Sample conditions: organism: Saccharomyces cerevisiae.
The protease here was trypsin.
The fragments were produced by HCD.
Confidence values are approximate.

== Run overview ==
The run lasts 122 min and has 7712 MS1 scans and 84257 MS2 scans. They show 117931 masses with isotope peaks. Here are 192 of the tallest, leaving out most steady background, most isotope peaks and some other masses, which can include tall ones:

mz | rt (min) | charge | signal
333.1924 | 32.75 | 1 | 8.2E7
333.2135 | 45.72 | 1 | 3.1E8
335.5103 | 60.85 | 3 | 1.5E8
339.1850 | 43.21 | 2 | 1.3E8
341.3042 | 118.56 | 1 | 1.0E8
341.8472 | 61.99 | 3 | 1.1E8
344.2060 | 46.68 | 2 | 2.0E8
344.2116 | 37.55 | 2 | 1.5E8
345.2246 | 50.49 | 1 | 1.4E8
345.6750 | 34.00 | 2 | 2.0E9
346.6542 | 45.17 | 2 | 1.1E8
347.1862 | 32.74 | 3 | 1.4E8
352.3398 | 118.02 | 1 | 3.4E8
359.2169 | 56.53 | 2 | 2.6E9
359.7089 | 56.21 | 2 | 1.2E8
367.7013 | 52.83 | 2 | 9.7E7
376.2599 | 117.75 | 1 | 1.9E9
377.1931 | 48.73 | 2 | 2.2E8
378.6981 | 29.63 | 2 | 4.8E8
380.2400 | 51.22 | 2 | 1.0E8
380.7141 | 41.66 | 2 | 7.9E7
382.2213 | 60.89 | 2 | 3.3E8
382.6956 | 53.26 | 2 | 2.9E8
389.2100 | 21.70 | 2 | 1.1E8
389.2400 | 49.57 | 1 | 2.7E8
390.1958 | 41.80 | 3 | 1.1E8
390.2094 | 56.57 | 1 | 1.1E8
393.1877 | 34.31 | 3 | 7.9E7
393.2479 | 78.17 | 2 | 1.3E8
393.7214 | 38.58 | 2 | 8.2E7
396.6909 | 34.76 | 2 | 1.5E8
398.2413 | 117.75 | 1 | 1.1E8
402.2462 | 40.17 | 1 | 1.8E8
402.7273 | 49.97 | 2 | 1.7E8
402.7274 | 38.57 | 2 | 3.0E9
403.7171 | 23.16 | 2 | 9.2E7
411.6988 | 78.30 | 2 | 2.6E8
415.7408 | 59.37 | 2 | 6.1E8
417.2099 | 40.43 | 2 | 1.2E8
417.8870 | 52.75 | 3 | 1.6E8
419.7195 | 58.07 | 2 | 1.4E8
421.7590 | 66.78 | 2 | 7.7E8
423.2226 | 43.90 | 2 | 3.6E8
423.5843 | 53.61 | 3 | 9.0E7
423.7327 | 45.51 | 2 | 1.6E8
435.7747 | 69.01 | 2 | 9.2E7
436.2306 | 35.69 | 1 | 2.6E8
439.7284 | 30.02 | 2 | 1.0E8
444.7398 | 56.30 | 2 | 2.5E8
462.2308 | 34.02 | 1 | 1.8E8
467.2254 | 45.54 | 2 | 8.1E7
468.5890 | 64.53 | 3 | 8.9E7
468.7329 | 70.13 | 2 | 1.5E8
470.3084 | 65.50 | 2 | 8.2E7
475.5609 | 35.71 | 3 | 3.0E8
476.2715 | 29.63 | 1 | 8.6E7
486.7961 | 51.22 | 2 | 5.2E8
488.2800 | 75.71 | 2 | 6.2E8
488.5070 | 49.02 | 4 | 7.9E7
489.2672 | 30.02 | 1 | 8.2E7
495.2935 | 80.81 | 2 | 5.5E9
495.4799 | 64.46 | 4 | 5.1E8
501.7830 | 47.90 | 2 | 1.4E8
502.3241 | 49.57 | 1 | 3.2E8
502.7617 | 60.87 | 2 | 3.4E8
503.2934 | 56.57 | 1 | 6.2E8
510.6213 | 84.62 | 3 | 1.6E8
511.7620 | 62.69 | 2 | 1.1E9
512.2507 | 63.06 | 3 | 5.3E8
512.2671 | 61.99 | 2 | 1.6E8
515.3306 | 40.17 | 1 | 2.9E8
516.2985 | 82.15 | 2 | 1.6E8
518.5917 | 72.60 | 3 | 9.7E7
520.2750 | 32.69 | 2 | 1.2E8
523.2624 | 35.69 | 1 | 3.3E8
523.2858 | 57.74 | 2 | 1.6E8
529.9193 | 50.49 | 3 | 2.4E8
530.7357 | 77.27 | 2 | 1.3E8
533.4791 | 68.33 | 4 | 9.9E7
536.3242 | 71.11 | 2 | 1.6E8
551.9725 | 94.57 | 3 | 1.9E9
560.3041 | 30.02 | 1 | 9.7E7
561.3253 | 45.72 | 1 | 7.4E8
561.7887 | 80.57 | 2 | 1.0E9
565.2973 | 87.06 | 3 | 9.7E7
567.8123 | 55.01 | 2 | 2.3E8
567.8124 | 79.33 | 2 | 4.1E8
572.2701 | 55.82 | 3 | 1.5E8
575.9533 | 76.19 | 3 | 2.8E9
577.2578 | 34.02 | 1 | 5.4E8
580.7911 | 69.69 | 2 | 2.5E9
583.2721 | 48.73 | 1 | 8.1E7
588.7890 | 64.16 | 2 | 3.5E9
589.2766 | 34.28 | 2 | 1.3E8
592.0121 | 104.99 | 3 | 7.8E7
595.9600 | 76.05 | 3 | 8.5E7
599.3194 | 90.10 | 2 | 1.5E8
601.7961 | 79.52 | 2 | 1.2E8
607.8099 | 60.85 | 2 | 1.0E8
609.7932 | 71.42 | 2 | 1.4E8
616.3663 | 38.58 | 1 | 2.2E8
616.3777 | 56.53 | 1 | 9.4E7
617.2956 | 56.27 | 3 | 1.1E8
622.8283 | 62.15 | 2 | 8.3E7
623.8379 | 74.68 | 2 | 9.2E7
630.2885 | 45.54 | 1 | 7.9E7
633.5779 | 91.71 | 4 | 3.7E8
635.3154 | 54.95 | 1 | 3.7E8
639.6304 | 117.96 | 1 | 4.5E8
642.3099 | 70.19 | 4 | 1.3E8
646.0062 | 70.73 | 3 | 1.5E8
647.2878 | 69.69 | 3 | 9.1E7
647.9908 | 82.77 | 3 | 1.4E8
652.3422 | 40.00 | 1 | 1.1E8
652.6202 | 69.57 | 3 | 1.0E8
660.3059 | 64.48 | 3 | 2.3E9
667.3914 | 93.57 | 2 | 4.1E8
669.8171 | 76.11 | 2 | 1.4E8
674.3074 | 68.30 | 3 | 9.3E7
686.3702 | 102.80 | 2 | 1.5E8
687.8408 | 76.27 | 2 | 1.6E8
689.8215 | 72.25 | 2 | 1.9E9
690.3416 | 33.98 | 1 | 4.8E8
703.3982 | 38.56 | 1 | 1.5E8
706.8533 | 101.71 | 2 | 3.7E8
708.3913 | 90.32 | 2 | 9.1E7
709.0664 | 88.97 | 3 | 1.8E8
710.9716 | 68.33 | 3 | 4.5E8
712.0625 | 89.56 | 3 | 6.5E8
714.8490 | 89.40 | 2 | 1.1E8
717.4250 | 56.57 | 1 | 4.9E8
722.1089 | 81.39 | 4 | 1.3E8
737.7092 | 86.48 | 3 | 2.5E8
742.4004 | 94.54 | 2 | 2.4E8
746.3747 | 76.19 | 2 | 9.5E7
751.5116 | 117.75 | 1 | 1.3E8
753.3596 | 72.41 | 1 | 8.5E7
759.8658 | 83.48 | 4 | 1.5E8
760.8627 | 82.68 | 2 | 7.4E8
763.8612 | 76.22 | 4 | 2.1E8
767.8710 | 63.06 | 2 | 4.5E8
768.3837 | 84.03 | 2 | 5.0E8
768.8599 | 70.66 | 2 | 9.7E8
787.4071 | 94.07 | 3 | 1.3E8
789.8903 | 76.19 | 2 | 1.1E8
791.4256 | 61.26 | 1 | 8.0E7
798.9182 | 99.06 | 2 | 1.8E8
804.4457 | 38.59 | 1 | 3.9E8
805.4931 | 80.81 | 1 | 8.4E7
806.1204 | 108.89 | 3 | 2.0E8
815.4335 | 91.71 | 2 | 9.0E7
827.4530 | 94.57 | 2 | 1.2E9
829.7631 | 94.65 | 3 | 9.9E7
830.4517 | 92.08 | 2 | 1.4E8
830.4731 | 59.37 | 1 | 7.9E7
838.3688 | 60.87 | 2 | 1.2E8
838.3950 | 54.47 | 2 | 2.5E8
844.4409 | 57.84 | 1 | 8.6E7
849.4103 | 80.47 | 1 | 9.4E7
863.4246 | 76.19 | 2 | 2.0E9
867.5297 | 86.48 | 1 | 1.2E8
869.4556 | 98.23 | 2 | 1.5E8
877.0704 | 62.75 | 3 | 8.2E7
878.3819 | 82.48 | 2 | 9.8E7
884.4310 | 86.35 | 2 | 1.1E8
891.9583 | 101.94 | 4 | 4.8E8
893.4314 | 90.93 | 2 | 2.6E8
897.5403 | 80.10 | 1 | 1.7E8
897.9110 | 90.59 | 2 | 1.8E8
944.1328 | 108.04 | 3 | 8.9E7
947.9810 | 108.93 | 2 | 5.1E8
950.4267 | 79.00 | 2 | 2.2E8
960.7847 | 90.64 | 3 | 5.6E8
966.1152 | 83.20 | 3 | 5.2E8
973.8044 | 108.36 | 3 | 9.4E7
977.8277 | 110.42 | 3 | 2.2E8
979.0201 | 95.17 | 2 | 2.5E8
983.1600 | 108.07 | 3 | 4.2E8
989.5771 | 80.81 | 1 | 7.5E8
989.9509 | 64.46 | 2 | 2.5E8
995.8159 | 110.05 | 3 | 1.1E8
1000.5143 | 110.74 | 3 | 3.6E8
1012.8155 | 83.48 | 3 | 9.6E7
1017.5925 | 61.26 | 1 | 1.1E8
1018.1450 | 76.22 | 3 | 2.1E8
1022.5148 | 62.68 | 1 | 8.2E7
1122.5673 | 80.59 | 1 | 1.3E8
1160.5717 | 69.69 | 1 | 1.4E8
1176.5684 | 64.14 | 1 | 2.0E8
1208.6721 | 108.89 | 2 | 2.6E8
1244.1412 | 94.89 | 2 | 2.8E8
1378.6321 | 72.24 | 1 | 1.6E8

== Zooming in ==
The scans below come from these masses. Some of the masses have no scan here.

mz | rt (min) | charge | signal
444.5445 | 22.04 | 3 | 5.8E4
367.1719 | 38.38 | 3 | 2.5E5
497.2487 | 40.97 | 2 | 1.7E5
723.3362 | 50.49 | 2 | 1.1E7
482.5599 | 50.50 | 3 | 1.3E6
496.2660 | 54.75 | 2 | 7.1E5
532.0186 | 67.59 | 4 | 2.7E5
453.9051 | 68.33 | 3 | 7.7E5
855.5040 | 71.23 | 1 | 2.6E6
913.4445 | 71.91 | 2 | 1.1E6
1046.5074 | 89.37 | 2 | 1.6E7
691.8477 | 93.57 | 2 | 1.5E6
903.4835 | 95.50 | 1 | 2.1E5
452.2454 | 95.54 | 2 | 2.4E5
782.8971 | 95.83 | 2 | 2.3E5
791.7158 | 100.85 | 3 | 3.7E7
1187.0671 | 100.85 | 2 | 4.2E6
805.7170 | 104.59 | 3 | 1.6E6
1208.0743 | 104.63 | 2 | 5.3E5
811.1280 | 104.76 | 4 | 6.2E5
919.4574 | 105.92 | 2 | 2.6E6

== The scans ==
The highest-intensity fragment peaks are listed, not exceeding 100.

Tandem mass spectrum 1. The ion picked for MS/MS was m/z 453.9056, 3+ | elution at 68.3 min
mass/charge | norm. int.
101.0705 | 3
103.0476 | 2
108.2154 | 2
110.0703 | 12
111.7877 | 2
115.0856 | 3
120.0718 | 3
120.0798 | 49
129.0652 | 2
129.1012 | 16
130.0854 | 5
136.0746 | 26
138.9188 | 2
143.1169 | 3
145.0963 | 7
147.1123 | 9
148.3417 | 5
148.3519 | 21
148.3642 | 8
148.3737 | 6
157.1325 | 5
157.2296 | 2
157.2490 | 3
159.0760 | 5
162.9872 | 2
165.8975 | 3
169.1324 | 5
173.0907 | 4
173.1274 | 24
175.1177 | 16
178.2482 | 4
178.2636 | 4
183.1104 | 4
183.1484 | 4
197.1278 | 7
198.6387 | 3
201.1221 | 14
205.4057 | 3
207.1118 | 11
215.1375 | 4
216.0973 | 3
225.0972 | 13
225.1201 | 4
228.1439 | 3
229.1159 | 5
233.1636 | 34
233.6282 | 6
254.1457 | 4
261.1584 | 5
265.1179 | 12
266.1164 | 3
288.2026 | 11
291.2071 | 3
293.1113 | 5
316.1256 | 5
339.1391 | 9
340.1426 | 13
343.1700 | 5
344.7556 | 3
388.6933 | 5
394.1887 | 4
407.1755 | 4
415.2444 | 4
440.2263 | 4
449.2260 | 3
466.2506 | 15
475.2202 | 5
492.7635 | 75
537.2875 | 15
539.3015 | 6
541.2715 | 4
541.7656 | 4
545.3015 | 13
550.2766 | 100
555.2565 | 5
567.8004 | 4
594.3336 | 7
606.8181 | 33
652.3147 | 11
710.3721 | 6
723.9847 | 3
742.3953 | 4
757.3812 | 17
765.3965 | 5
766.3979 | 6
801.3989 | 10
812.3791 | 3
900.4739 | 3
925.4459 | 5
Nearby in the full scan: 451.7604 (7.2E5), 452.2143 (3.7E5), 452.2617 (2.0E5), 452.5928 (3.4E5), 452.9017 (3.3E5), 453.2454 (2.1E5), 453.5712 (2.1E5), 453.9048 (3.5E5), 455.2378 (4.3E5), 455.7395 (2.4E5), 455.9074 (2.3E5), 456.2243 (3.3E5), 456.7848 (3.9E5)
Ion assignments:
m/z 175.1177: y1
m/z 288.2026: y2
m/z 545.3015: y4
m/z 757.3812: y6
m/z 492.7635: y8^2
m/z 550.2766: y9^2
m/z 606.8181: y10^2
m/z 261.1584: b2
m/z 541.2715: y9-H2O^2
m/z 541.7656: y9-NH3^2
m/z 233.1636: a2
m/z 201.1221: internal LD-CO
m/z 228.1439: internal AR
m/z 229.1159: internal LD
m/z 343.1700: internal DAR
m/z 440.2263: internal DARP
m/z 101.0705: immonium Q
m/z 120.0798: immonium F
ID: FLDARPDEQLR
Match probability: 0.99

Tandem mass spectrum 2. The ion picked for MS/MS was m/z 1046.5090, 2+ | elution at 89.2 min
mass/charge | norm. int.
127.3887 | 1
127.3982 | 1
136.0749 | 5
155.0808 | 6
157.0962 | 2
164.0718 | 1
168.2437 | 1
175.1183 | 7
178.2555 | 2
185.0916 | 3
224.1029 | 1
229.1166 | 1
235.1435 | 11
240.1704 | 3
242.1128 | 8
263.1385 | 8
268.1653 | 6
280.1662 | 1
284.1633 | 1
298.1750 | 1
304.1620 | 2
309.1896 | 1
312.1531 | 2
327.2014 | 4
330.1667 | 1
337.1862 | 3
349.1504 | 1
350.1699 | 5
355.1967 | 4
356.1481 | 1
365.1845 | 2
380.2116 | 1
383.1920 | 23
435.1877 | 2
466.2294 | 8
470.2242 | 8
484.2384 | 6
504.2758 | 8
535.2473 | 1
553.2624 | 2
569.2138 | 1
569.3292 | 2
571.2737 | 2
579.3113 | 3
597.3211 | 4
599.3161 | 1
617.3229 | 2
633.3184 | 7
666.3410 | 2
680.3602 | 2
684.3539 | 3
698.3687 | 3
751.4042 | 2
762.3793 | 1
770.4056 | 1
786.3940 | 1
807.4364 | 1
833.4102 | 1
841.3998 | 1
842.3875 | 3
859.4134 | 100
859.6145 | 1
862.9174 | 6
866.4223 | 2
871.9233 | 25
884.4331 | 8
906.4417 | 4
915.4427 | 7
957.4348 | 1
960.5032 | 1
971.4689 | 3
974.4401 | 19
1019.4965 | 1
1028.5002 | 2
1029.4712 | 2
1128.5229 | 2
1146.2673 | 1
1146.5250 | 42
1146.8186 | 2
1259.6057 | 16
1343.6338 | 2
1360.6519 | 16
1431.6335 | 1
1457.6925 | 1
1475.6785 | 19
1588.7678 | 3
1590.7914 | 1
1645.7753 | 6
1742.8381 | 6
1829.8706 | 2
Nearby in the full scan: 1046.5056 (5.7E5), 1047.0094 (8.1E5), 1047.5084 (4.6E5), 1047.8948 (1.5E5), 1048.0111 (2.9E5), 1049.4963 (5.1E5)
Ion assignments:
m/z 175.1183: y1
m/z 304.1620: y2
m/z 504.2758: y4
m/z 633.3184: y5
m/z 859.4134: y7
m/z 974.4401: y8
m/z 1146.5250: y10
m/z 1259.6057: y11
m/z 1360.6519: y12
m/z 1475.6785: y13
m/z 1645.7753: y15
m/z 1742.8381: y16
m/z 871.9233: y16^2
m/z 1829.8706: y17
m/z 915.4427: y17^2
m/z 263.1385: b2
m/z 350.1699: b3
m/z 617.3229: b6
m/z 841.3998: y7-H2O
m/z 842.3875: y7-NH3
m/z 1128.5229: y10-H2O
m/z 1343.6338: y12-NH3
m/z 862.9174: y16-H2O^2
m/z 906.4417: y17-H2O^2
m/z 599.3161: b6-H2O
m/z 235.1435: a2
m/z 155.0808: internal PG
m/z 157.0962: internal SP-CO
m/z 185.0916: internal SP
m/z 224.1029: internal SPG-H2O
m/z 229.1166: internal LD
m/z 242.1128: internal SPG
m/z 268.1653: internal PGL
m/z 312.1531: internal LDT-H2O
m/z 330.1667: internal LDT
m/z 355.1967: internal SPGL
m/z 383.1920: internal PGLD
m/z 484.2384: internal PGLDT
m/z 597.3211: internal PGLDTL
m/z 136.0749: immonium Y
ID: YVSPGLDTLTADPEESIER
Match probability: 0.99

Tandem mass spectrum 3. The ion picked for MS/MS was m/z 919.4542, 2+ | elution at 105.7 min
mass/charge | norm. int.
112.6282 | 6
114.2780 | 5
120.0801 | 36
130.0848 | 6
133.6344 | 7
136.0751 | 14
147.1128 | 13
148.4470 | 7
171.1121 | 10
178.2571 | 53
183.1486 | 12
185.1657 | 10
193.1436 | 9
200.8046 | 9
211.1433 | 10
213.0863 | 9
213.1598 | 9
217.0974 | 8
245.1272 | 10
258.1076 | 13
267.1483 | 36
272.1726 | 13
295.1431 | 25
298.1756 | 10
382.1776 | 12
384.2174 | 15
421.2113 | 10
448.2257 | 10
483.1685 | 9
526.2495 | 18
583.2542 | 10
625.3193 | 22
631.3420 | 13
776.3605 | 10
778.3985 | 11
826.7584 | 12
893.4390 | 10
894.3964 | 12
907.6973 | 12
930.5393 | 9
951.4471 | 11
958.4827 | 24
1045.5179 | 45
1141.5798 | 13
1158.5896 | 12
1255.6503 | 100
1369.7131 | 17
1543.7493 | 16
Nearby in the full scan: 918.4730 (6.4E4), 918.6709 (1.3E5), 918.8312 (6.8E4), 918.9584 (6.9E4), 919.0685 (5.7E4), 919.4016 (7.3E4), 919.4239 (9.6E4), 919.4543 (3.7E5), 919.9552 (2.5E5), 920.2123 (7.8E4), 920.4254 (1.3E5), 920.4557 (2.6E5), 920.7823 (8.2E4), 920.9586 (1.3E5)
Ion assignments:
m/z 147.1128: y1
m/z 526.2495: y4
m/z 625.3193: y5
m/z 958.4827: y8
m/z 1045.5179: y9
m/z 1158.5896: y10
m/z 1255.6503: y11
m/z 1369.7131: y12
m/z 1543.7493: y14
m/z 295.1431: b2
m/z 382.1776: b3
m/z 583.2542: b5
m/z 130.0848: y1-NH3
m/z 1141.5798: y10-NH3
m/z 776.3605: b7-NH3
m/z 267.1483: a2
m/z 183.1486: internal PI-CO
m/z 211.1433: internal PI
m/z 298.1756: internal PIS
m/z 631.3420: internal PISSFV
m/z 120.0801: immonium F
m/z 136.0751: immonium Y
ID: FFSSNPISSFVVDTYK
Match probability: 0.99

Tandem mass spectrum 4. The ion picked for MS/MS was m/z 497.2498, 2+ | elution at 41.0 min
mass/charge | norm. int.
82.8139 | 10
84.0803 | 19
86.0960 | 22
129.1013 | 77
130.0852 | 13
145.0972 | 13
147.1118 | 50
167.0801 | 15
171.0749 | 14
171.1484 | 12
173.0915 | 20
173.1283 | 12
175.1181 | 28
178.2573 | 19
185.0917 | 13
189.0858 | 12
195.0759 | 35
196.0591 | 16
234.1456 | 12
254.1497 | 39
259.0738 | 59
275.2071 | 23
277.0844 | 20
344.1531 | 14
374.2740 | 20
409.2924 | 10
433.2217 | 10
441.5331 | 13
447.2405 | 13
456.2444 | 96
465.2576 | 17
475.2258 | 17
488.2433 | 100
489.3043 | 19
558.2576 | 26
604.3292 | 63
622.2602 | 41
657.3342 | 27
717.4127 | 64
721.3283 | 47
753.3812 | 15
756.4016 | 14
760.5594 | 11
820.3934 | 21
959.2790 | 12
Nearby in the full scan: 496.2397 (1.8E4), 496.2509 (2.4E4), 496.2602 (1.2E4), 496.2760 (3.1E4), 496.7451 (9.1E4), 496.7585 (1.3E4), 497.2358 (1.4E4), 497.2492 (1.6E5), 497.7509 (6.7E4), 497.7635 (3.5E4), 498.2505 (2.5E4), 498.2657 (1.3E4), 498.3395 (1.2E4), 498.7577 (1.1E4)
Ion assignments:
m/z 147.1118: y1
m/z 275.2071: y2
m/z 374.2740: y3
m/z 489.3043: y4
m/z 604.3292: y5
m/z 717.4127: y6
m/z 277.0844: b2
m/z 129.1013: y1-H2O
m/z 130.0852: y1-NH3
m/z 259.0738: b2-H2O
m/z 488.2433: parent-H2O^2
m/z 84.0803: immonium K-NH3
m/z 86.0960: immonium L/I
ID: EM[+15.9949]IDDVKK
Match probability: 0.99
Likely co-fragmented peptide: ATVVM[+15.9949]QGDR [z=2] - b2 173.0915, y1 175.1181, y4 475.2258, y5 622.2602, y6 721.3283, y7 820.3934

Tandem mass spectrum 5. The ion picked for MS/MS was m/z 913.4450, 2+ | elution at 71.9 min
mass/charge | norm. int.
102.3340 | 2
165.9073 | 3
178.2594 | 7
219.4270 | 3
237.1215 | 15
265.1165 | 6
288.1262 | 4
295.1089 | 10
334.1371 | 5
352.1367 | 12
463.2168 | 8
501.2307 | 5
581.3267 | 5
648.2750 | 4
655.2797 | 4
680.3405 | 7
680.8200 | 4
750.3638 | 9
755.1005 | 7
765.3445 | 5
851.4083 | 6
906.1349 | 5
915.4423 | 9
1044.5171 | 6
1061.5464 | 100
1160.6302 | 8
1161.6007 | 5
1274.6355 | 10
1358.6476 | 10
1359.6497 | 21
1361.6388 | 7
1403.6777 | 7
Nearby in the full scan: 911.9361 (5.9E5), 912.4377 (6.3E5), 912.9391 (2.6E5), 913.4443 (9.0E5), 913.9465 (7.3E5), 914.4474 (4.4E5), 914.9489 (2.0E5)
Ion assignments:
m/z 463.2168: y4
m/z 750.3638: y7
m/z 851.4083: y8
m/z 1061.5464: y10
m/z 1160.6302: y11
m/z 1274.6355: y12
m/z 1403.6777: y13
m/z 265.1165: b2
m/z 765.3445: b7
m/z 1044.5171: y10-NH3
m/z 334.1371: b3-H2O
m/z 648.2750: b6-H2O
m/z 237.1215: a2
ID: TYSAENVPLTSTVSNDK
Match probability: 0.99

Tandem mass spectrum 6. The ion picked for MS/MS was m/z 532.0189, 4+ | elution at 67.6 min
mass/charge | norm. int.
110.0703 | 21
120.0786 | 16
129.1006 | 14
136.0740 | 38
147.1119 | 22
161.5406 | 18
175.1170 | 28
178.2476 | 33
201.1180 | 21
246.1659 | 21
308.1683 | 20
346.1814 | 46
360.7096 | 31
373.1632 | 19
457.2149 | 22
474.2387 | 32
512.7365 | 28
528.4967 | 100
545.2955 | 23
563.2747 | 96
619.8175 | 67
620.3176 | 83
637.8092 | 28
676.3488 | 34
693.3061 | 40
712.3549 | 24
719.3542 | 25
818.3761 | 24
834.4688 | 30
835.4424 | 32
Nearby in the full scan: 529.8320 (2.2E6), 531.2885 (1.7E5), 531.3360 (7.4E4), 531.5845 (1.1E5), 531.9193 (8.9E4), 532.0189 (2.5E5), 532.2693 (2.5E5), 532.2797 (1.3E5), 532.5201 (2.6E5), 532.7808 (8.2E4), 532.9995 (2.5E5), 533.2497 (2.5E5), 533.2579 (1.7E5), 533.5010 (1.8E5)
Ion assignments: no assignments
ID: none found

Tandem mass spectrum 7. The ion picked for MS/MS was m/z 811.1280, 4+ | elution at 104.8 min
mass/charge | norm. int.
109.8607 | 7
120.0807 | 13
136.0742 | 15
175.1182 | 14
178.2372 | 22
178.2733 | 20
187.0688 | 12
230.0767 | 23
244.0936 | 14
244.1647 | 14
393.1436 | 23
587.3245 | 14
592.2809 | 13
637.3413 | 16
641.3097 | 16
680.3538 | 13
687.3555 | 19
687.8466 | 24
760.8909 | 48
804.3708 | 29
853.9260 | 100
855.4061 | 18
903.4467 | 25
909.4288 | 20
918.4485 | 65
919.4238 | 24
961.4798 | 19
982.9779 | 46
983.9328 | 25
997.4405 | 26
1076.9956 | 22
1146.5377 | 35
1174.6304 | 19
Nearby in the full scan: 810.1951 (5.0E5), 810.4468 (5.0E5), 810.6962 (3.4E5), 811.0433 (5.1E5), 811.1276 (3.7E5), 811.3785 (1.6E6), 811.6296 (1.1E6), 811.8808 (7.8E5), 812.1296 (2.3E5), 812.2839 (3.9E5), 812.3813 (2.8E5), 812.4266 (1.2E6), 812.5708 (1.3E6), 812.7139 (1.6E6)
Ion assignments:
m/z 175.1182: y1
m/z 687.3555: y12^2
m/z 760.8909: y13^2
m/z 853.9260: y15^2
m/z 918.4485: y16^2
m/z 982.9779: y17^2
m/z 1076.9956: y19^2
m/z 641.3097: b5
m/z 804.3708: b6
m/z 903.4467: b7
m/z 1146.5377: b10
m/z 909.4288: y16-H2O^2
m/z 244.0936: internal GEG
m/z 120.0807: immonium F
m/z 136.0742: immonium Y
ID: AFVHWYVGEGMEEGEFTEAREDLAALER
Match probability: 0.90

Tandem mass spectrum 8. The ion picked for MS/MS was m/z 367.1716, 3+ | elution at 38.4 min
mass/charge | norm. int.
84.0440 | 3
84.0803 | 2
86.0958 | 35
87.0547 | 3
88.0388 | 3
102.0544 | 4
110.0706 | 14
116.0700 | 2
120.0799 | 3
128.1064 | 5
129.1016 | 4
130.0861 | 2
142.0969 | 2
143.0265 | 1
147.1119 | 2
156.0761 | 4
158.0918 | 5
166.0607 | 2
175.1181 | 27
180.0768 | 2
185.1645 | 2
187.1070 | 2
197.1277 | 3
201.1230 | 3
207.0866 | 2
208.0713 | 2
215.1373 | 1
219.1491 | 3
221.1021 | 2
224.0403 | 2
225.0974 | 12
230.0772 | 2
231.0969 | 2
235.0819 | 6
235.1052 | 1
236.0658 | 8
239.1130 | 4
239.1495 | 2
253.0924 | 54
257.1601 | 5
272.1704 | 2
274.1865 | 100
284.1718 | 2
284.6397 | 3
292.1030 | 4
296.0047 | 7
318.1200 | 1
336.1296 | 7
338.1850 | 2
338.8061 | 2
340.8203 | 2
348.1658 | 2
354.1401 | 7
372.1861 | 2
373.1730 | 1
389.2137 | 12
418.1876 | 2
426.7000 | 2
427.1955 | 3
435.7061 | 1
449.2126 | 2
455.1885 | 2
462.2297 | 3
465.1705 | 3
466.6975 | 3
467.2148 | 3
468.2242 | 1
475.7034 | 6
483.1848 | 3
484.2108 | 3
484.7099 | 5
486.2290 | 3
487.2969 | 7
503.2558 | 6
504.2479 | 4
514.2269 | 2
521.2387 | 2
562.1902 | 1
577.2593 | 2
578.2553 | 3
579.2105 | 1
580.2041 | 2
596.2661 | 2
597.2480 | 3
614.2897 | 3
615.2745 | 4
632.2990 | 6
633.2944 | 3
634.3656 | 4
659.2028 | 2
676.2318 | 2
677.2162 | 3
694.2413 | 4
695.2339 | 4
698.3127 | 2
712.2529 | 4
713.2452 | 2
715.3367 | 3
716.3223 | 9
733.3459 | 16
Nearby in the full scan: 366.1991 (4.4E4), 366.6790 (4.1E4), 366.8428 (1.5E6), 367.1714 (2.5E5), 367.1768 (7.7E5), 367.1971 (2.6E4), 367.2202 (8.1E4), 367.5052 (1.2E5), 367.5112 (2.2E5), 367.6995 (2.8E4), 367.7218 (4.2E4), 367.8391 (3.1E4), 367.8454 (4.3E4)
Ion assignments:
m/z 175.1181: y1
m/z 274.1865: y2
m/z 389.2137: y3
m/z 503.2558: y4
m/z 632.2990: y5
m/z 733.3459: y6
m/z 435.7061: y7^2
m/z 596.2661: b5
m/z 158.0918: y1-NH3
m/z 257.1601: y2-NH3
m/z 372.1861: y3-NH3
m/z 486.2290: y4-NH3
m/z 614.2897: y5-H2O
m/z 615.2745: y5-NH3
m/z 715.3367: y6-H2O
m/z 716.3223: y6-NH3
m/z 426.7000: y7-H2O^2
m/z 427.1955: y7-NH3^2
m/z 484.2108: y8-H2O^2
m/z 484.7099: y8-NH3^2
m/z 348.1658: b3-H2O
m/z 449.2126: b4-H2O
m/z 578.2553: b5-H2O
m/z 201.1230: a2
m/z 338.1850: a3
m/z 221.1021: internal HT-H2O
m/z 225.0974: internal DH-CO
m/z 230.0772: internal ND
m/z 231.0969: internal TE
m/z 239.1130: internal HT
m/z 253.0924: internal DH
m/z 336.1296: internal DHT-H2O
m/z 354.1401: internal DHT
m/z 483.1848: internal DHTE
m/z 84.0440: immonium E-H2O
m/z 86.0958: immonium L/I
m/z 87.0547: immonium N
m/z 88.0388: immonium D
m/z 102.0544: immonium E
m/z 110.0706: immonium H
ID: LDHTENDVR as its M+1 isotope
Match probability: 0.55

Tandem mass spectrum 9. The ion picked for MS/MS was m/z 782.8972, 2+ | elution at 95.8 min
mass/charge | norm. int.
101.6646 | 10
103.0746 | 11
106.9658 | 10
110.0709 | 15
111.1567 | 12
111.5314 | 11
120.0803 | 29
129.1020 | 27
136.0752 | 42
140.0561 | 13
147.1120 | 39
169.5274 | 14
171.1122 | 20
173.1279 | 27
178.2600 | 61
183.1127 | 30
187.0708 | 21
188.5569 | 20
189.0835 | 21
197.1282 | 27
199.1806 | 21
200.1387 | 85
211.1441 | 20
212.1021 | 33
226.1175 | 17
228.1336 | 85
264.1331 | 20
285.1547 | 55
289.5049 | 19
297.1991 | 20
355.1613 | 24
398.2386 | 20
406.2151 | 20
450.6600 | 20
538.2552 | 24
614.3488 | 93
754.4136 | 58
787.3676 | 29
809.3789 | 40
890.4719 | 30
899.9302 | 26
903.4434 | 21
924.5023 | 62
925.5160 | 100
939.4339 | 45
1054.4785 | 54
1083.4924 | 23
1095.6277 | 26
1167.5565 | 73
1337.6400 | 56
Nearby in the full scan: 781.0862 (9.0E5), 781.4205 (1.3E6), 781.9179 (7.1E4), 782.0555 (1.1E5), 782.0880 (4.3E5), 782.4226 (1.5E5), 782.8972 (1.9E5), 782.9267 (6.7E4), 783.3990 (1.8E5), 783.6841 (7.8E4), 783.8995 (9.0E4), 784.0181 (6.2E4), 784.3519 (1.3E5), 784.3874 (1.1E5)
Ion assignments:
m/z 147.1120: y1
m/z 538.2552: y4
m/z 939.4339: y8
m/z 1054.4785: y9
m/z 1167.5565: y10
m/z 1337.6400: y12
m/z 228.1336: b2
m/z 285.1547: b3
m/z 398.2386: b4
m/z 129.1020: y1-H2O
m/z 200.1387: a2
m/z 120.0803: immonium F
ID: NLGLLDSNVTDFEK
Match probability: 0.99

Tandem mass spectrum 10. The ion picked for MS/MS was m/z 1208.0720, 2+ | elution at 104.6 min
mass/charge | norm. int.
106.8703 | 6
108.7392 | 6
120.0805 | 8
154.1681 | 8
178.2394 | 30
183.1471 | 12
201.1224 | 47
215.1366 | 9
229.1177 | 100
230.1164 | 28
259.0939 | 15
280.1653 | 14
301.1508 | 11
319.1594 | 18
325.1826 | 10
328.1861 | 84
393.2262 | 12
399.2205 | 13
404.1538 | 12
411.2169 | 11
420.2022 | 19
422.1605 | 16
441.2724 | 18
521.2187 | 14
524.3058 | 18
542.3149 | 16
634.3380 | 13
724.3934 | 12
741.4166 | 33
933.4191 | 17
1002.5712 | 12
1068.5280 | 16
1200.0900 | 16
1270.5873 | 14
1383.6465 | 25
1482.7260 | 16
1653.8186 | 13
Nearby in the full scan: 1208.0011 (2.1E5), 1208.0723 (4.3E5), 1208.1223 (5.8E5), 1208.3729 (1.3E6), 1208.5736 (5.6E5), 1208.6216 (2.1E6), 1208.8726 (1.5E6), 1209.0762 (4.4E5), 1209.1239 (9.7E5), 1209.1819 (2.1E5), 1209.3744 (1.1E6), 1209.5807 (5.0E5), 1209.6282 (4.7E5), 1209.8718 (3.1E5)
Ion assignments:
m/z 319.1594: y3
m/z 420.2022: y4
m/z 634.3380: y6
m/z 1068.5280: y10
m/z 1270.5873: y12
m/z 1383.6465: y13
m/z 1482.7260: y14
m/z 259.0939: b2
m/z 422.1605: b3
m/z 521.2187: b4
m/z 933.4191: b7
m/z 301.1508: y3-H2O
m/z 120.0805: immonium F
ID: [+42.0106]-DTYVQFHVLSDTGFETLTGDK
Match probability: 0.85

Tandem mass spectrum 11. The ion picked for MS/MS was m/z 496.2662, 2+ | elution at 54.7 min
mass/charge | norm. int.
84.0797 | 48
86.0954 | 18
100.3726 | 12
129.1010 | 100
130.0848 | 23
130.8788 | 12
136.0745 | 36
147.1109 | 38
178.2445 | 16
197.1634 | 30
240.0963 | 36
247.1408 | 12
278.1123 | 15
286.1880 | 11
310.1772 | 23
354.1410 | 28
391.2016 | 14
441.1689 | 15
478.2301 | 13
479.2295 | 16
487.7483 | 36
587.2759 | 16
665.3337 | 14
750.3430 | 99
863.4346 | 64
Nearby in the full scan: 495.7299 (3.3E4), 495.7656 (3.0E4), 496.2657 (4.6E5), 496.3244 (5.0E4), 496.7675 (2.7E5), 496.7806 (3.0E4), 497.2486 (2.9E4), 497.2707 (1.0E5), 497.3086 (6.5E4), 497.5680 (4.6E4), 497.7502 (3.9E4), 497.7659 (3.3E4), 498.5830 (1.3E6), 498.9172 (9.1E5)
Ion assignments:
m/z 147.1109: y1
m/z 310.1772: y2
m/z 587.2759: y4
m/z 750.3430: y5
m/z 863.4346: y6
m/z 129.1010: y1-H2O
m/z 130.0848: y1-NH3
m/z 665.3337: b5-NH3
m/z 487.7483: parent-NH3^2
m/z 278.1123: internal YN
m/z 84.0797: immonium K-NH3
m/z 86.0954: immonium L/I
m/z 136.0745: immonium Y
ID: KIYNYYK
Match probability: 0.99

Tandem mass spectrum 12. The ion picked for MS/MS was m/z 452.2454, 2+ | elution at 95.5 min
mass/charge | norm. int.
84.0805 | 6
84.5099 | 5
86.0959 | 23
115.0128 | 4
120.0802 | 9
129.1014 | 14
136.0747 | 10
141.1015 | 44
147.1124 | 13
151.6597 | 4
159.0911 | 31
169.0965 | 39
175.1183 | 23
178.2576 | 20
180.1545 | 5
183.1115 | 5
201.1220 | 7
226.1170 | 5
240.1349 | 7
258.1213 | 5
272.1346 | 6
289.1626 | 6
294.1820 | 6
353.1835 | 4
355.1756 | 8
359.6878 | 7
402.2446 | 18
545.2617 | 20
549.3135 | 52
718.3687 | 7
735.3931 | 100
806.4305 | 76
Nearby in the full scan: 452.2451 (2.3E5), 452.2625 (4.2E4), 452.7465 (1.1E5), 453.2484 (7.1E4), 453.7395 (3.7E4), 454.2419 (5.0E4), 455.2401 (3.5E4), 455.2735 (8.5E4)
Ion assignments:
m/z 175.1183: y1
m/z 289.1626: y2
m/z 402.2446: y3
m/z 549.3135: y4
m/z 735.3931: y5
m/z 806.4305: y6
m/z 169.0965: b2
m/z 355.1756: b3
m/z 272.1346: y2-NH3
m/z 718.3687: y5-NH3
m/z 359.6878: y5-NH3^2
m/z 141.1015: a2
m/z 258.1213: internal AW
m/z 86.0959: immonium L/I
m/z 120.0802: immonium F
m/z 159.0911: immonium W
ID: PAWFLNR
Match probability: 0.99

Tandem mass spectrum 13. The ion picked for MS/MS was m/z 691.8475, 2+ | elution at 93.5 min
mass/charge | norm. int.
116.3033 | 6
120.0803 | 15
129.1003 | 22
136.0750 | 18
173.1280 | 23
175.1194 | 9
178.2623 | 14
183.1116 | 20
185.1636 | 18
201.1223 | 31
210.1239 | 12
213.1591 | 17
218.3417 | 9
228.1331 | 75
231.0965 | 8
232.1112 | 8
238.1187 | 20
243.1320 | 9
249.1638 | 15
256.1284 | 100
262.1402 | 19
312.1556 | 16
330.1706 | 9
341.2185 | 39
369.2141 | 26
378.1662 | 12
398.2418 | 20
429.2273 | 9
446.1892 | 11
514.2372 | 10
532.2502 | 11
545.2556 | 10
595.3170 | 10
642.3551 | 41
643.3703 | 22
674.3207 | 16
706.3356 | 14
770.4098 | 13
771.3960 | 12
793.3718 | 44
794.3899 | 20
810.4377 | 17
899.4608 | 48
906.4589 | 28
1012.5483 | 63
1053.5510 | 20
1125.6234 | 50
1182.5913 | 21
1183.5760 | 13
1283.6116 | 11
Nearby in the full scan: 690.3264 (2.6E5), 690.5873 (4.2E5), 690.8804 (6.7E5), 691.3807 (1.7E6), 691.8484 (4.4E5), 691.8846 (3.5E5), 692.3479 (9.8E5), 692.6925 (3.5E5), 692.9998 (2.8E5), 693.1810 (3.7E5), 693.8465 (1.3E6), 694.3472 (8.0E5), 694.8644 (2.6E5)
Ion assignments:
m/z 262.1402: y2
m/z 706.3356: y6
m/z 793.3718: y7
m/z 906.4589: y8
m/z 1182.5913: y10
m/z 1283.6116: y11
m/z 201.1223: b2
m/z 330.1706: b3
m/z 429.2273: y4-NH3
m/z 183.1116: b2-H2O
m/z 312.1556: b3-H2O
m/z 173.1280: a2
m/z 378.1662: internal TEF
m/z 120.0803: immonium F
ID: VTEFLSMELAKD
Match probability: 0.99

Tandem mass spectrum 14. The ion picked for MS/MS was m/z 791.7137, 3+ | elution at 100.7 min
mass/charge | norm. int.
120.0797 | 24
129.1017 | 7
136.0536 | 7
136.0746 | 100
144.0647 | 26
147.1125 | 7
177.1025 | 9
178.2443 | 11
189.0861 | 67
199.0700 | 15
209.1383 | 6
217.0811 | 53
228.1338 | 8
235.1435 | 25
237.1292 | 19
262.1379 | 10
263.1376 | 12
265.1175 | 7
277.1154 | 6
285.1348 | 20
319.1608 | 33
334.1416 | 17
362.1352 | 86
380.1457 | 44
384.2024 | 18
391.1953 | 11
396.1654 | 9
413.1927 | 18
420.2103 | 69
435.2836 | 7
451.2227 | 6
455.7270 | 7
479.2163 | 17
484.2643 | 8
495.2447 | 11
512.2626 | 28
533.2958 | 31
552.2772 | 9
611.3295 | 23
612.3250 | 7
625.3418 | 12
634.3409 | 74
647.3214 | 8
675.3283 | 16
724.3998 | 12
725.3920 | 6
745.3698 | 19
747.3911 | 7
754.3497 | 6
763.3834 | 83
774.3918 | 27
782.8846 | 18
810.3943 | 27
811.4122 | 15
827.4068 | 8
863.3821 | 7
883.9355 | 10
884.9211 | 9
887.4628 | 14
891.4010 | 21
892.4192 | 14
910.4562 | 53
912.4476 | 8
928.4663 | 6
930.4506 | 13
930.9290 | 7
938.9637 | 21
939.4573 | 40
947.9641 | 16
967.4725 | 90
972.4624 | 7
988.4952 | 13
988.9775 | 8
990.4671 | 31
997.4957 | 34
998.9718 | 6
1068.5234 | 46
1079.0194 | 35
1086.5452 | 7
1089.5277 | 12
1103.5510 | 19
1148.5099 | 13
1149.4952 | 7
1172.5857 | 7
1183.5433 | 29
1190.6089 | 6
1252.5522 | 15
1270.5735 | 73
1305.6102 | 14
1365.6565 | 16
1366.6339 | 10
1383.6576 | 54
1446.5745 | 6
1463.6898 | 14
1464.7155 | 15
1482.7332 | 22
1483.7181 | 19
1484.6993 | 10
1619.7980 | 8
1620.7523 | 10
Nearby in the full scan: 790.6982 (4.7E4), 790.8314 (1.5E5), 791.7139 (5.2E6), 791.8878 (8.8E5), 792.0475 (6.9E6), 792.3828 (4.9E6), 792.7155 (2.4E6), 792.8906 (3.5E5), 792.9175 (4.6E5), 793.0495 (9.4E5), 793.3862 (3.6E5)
Compared with scan 10, this peptide measures about 42.01 Da lighter. Shared peaks include that scan's y3, y4, y6, y10, y12, y13 and y14. Moved by the same mass: that scan's b2 to 217.0811, b3 to 380.1457, b4 to 479.2163, b7 to 891.4010.
Ion assignments:
m/z 147.1125: y1
m/z 262.1379: y2
m/z 319.1608: y3
m/z 420.2103: y4
m/z 533.2958: y5
m/z 634.3409: y6
m/z 763.3834: y7
m/z 910.4562: y8
m/z 455.7270: y8^2
m/z 967.4725: y9
m/z 1068.5234: y10
m/z 1183.5433: y11
m/z 1270.5735: y12
m/z 1383.6576: y13
m/z 1482.7332: y14
m/z 1619.7980: y15
m/z 810.3943: y15^2
m/z 883.9355: y16^2
m/z 947.9641: y17^2
m/z 997.4957: y18^2
m/z 1079.0194: y19^2
m/z 217.0811: b2
m/z 380.1457: b3
m/z 479.2163: b4
m/z 754.3497: b6
m/z 891.4010: b7
m/z 990.4671: b8
m/z 1103.5510: b9
m/z 552.2772: b9^2
m/z 1305.6102: b11
m/z 1463.6898: b13
m/z 129.1017: y1-H2O
m/z 745.3698: y7-H2O
m/z 1252.5522: y12-H2O
m/z 1365.6565: y13-H2O
m/z 1366.6339: y13-NH3
m/z 1464.7155: y14-H2O
m/z 938.9637: y17-H2O^2
m/z 939.4573: y17-NH3^2
m/z 988.4952: y18-H2O^2
m/z 988.9775: y18-NH3^2
m/z 199.0700: b2-H2O
m/z 362.1352: b3-H2O
m/z 972.4624: b8-H2O
m/z 1086.5452: b9-NH3
m/z 1172.5857: b10-H2O
m/z 189.0861: a2
m/z 228.1338: internal VQ
m/z 235.1435: internal YV-CO
m/z 263.1376: internal YV
m/z 265.1175: internal TY
m/z 285.1348: internal FH
m/z 334.1416: internal GFE
m/z 384.2024: internal FHV
m/z 391.1953: internal YVQ
m/z 413.1927: internal QFH
m/z 512.2626: internal VQFH
m/z 120.0797: immonium F
m/z 136.0746: immonium Y
ID: DTYVQFHVLSDTGFETLTGDK
Match probability: 0.99

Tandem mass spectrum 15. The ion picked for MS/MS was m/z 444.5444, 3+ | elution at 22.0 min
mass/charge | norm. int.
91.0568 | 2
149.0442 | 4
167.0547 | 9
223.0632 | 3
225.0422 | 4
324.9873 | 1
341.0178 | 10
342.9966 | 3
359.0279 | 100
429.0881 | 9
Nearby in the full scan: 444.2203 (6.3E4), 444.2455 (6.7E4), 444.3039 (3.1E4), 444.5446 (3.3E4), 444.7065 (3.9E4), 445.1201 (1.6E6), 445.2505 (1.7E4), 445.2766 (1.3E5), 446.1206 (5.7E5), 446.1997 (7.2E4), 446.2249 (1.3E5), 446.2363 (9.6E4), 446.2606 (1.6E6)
Ion assignments: no assignments
ID: HHSSTSTTSSTAK
Match probability: 0.60

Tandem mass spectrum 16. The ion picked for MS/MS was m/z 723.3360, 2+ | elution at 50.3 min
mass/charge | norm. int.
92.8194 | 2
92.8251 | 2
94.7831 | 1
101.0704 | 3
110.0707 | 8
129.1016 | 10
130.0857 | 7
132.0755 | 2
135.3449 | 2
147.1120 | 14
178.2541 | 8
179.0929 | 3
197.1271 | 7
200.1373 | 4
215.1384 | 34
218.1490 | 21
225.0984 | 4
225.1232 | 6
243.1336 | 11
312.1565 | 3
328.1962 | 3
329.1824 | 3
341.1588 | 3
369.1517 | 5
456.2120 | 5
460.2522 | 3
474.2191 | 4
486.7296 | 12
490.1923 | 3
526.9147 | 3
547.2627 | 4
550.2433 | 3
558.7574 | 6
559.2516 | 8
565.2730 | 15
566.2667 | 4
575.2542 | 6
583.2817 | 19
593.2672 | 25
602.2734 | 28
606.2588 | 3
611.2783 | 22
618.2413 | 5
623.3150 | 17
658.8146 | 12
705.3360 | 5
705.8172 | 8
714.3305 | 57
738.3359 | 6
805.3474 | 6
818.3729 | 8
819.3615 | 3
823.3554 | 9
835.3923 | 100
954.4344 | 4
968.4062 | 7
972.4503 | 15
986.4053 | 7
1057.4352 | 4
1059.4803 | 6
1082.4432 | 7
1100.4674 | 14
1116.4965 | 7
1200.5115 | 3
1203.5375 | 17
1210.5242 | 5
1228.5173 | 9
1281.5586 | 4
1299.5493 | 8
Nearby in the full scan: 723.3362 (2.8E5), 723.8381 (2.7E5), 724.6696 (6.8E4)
Ion assignments:
m/z 147.1120: y1
m/z 218.1490: y2
m/z 460.2522: y4
m/z 623.3150: y5
m/z 738.3359: y6
m/z 835.3923: y7
m/z 972.4503: y8
m/z 486.7296: y8^2
m/z 1059.4803: y9
m/z 1116.4965: y10
m/z 558.7574: y10^2
m/z 1203.5375: y11
m/z 602.2734: y11^2
m/z 658.8146: y12^2
m/z 243.1336: b2
m/z 474.2191: b5
m/z 611.2783: b6
m/z 823.3554: b8
m/z 986.4053: b9
m/z 1100.4674: b10
m/z 1228.5173: b11
m/z 1299.5493: b12
m/z 129.1016: y1-H2O
m/z 130.0857: y1-NH3
m/z 200.1373: y2-H2O
m/z 328.1962: y3-H2O
m/z 329.1824: y3-NH3
m/z 818.3729: y7-NH3
m/z 954.4344: y8-H2O
m/z 550.2433: y10-NH3^2
m/z 225.1232: b2-H2O
m/z 312.1565: b3-H2O
m/z 456.2120: b5-H2O
m/z 593.2672: b6-H2O
m/z 805.3474: b8-H2O
m/z 968.4062: b9-H2O
m/z 1082.4432: b10-H2O
m/z 1210.5242: b11-H2O
m/z 606.2588: b11-NH3^2
m/z 1281.5586: b12-H2O
m/z 215.1384: a2
m/z 583.2817: a6
m/z 714.3305: parent-H2O^2
m/z 225.0984: internal SH
m/z 369.1517: internal SGSH
m/z 490.1923: internal PDYN
m/z 101.0704: immonium Q
m/z 110.0707: immonium H
ID: ELSGSHPDYNQAK
Match probability: 0.99

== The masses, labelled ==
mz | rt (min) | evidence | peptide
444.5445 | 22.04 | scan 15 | HHSSTSTTSSTAK (uncertain)
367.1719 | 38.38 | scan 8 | LDHTENDVR as its M+1 isotope (uncertain)
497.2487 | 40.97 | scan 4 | EM[+15.9949]IDDVKK
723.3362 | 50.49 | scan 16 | ELSGSHPDYNQAK
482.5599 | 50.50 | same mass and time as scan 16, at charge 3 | ELSGSHPDYNQAK
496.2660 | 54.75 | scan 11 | KIYNYYK
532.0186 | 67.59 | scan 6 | unknown
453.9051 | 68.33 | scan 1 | FLDARPDEQLR
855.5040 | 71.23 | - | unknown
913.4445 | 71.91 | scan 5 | TYSAENVPLTSTVSNDK
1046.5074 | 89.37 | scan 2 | YVSPGLDTLTADPEESIER
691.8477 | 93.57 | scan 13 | VTEFLSMELAKD
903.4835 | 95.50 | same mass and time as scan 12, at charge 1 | PAWFLNR
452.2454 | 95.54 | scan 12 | PAWFLNR
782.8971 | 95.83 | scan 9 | NLGLLDSNVTDFEK
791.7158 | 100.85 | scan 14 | DTYVQFHVLSDTGFETLTGDK
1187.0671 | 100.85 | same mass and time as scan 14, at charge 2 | DTYVQFHVLSDTGFETLTGDK
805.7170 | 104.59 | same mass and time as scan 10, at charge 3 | [+42.0106]-DTYVQFHVLSDTGFETLTGDK
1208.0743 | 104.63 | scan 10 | [+42.0106]-DTYVQFHVLSDTGFETLTGDK
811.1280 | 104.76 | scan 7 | AFVHWYVGEGMEEGEFTEAREDLAALER
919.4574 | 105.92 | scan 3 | FFSSNPISSFVVDTYK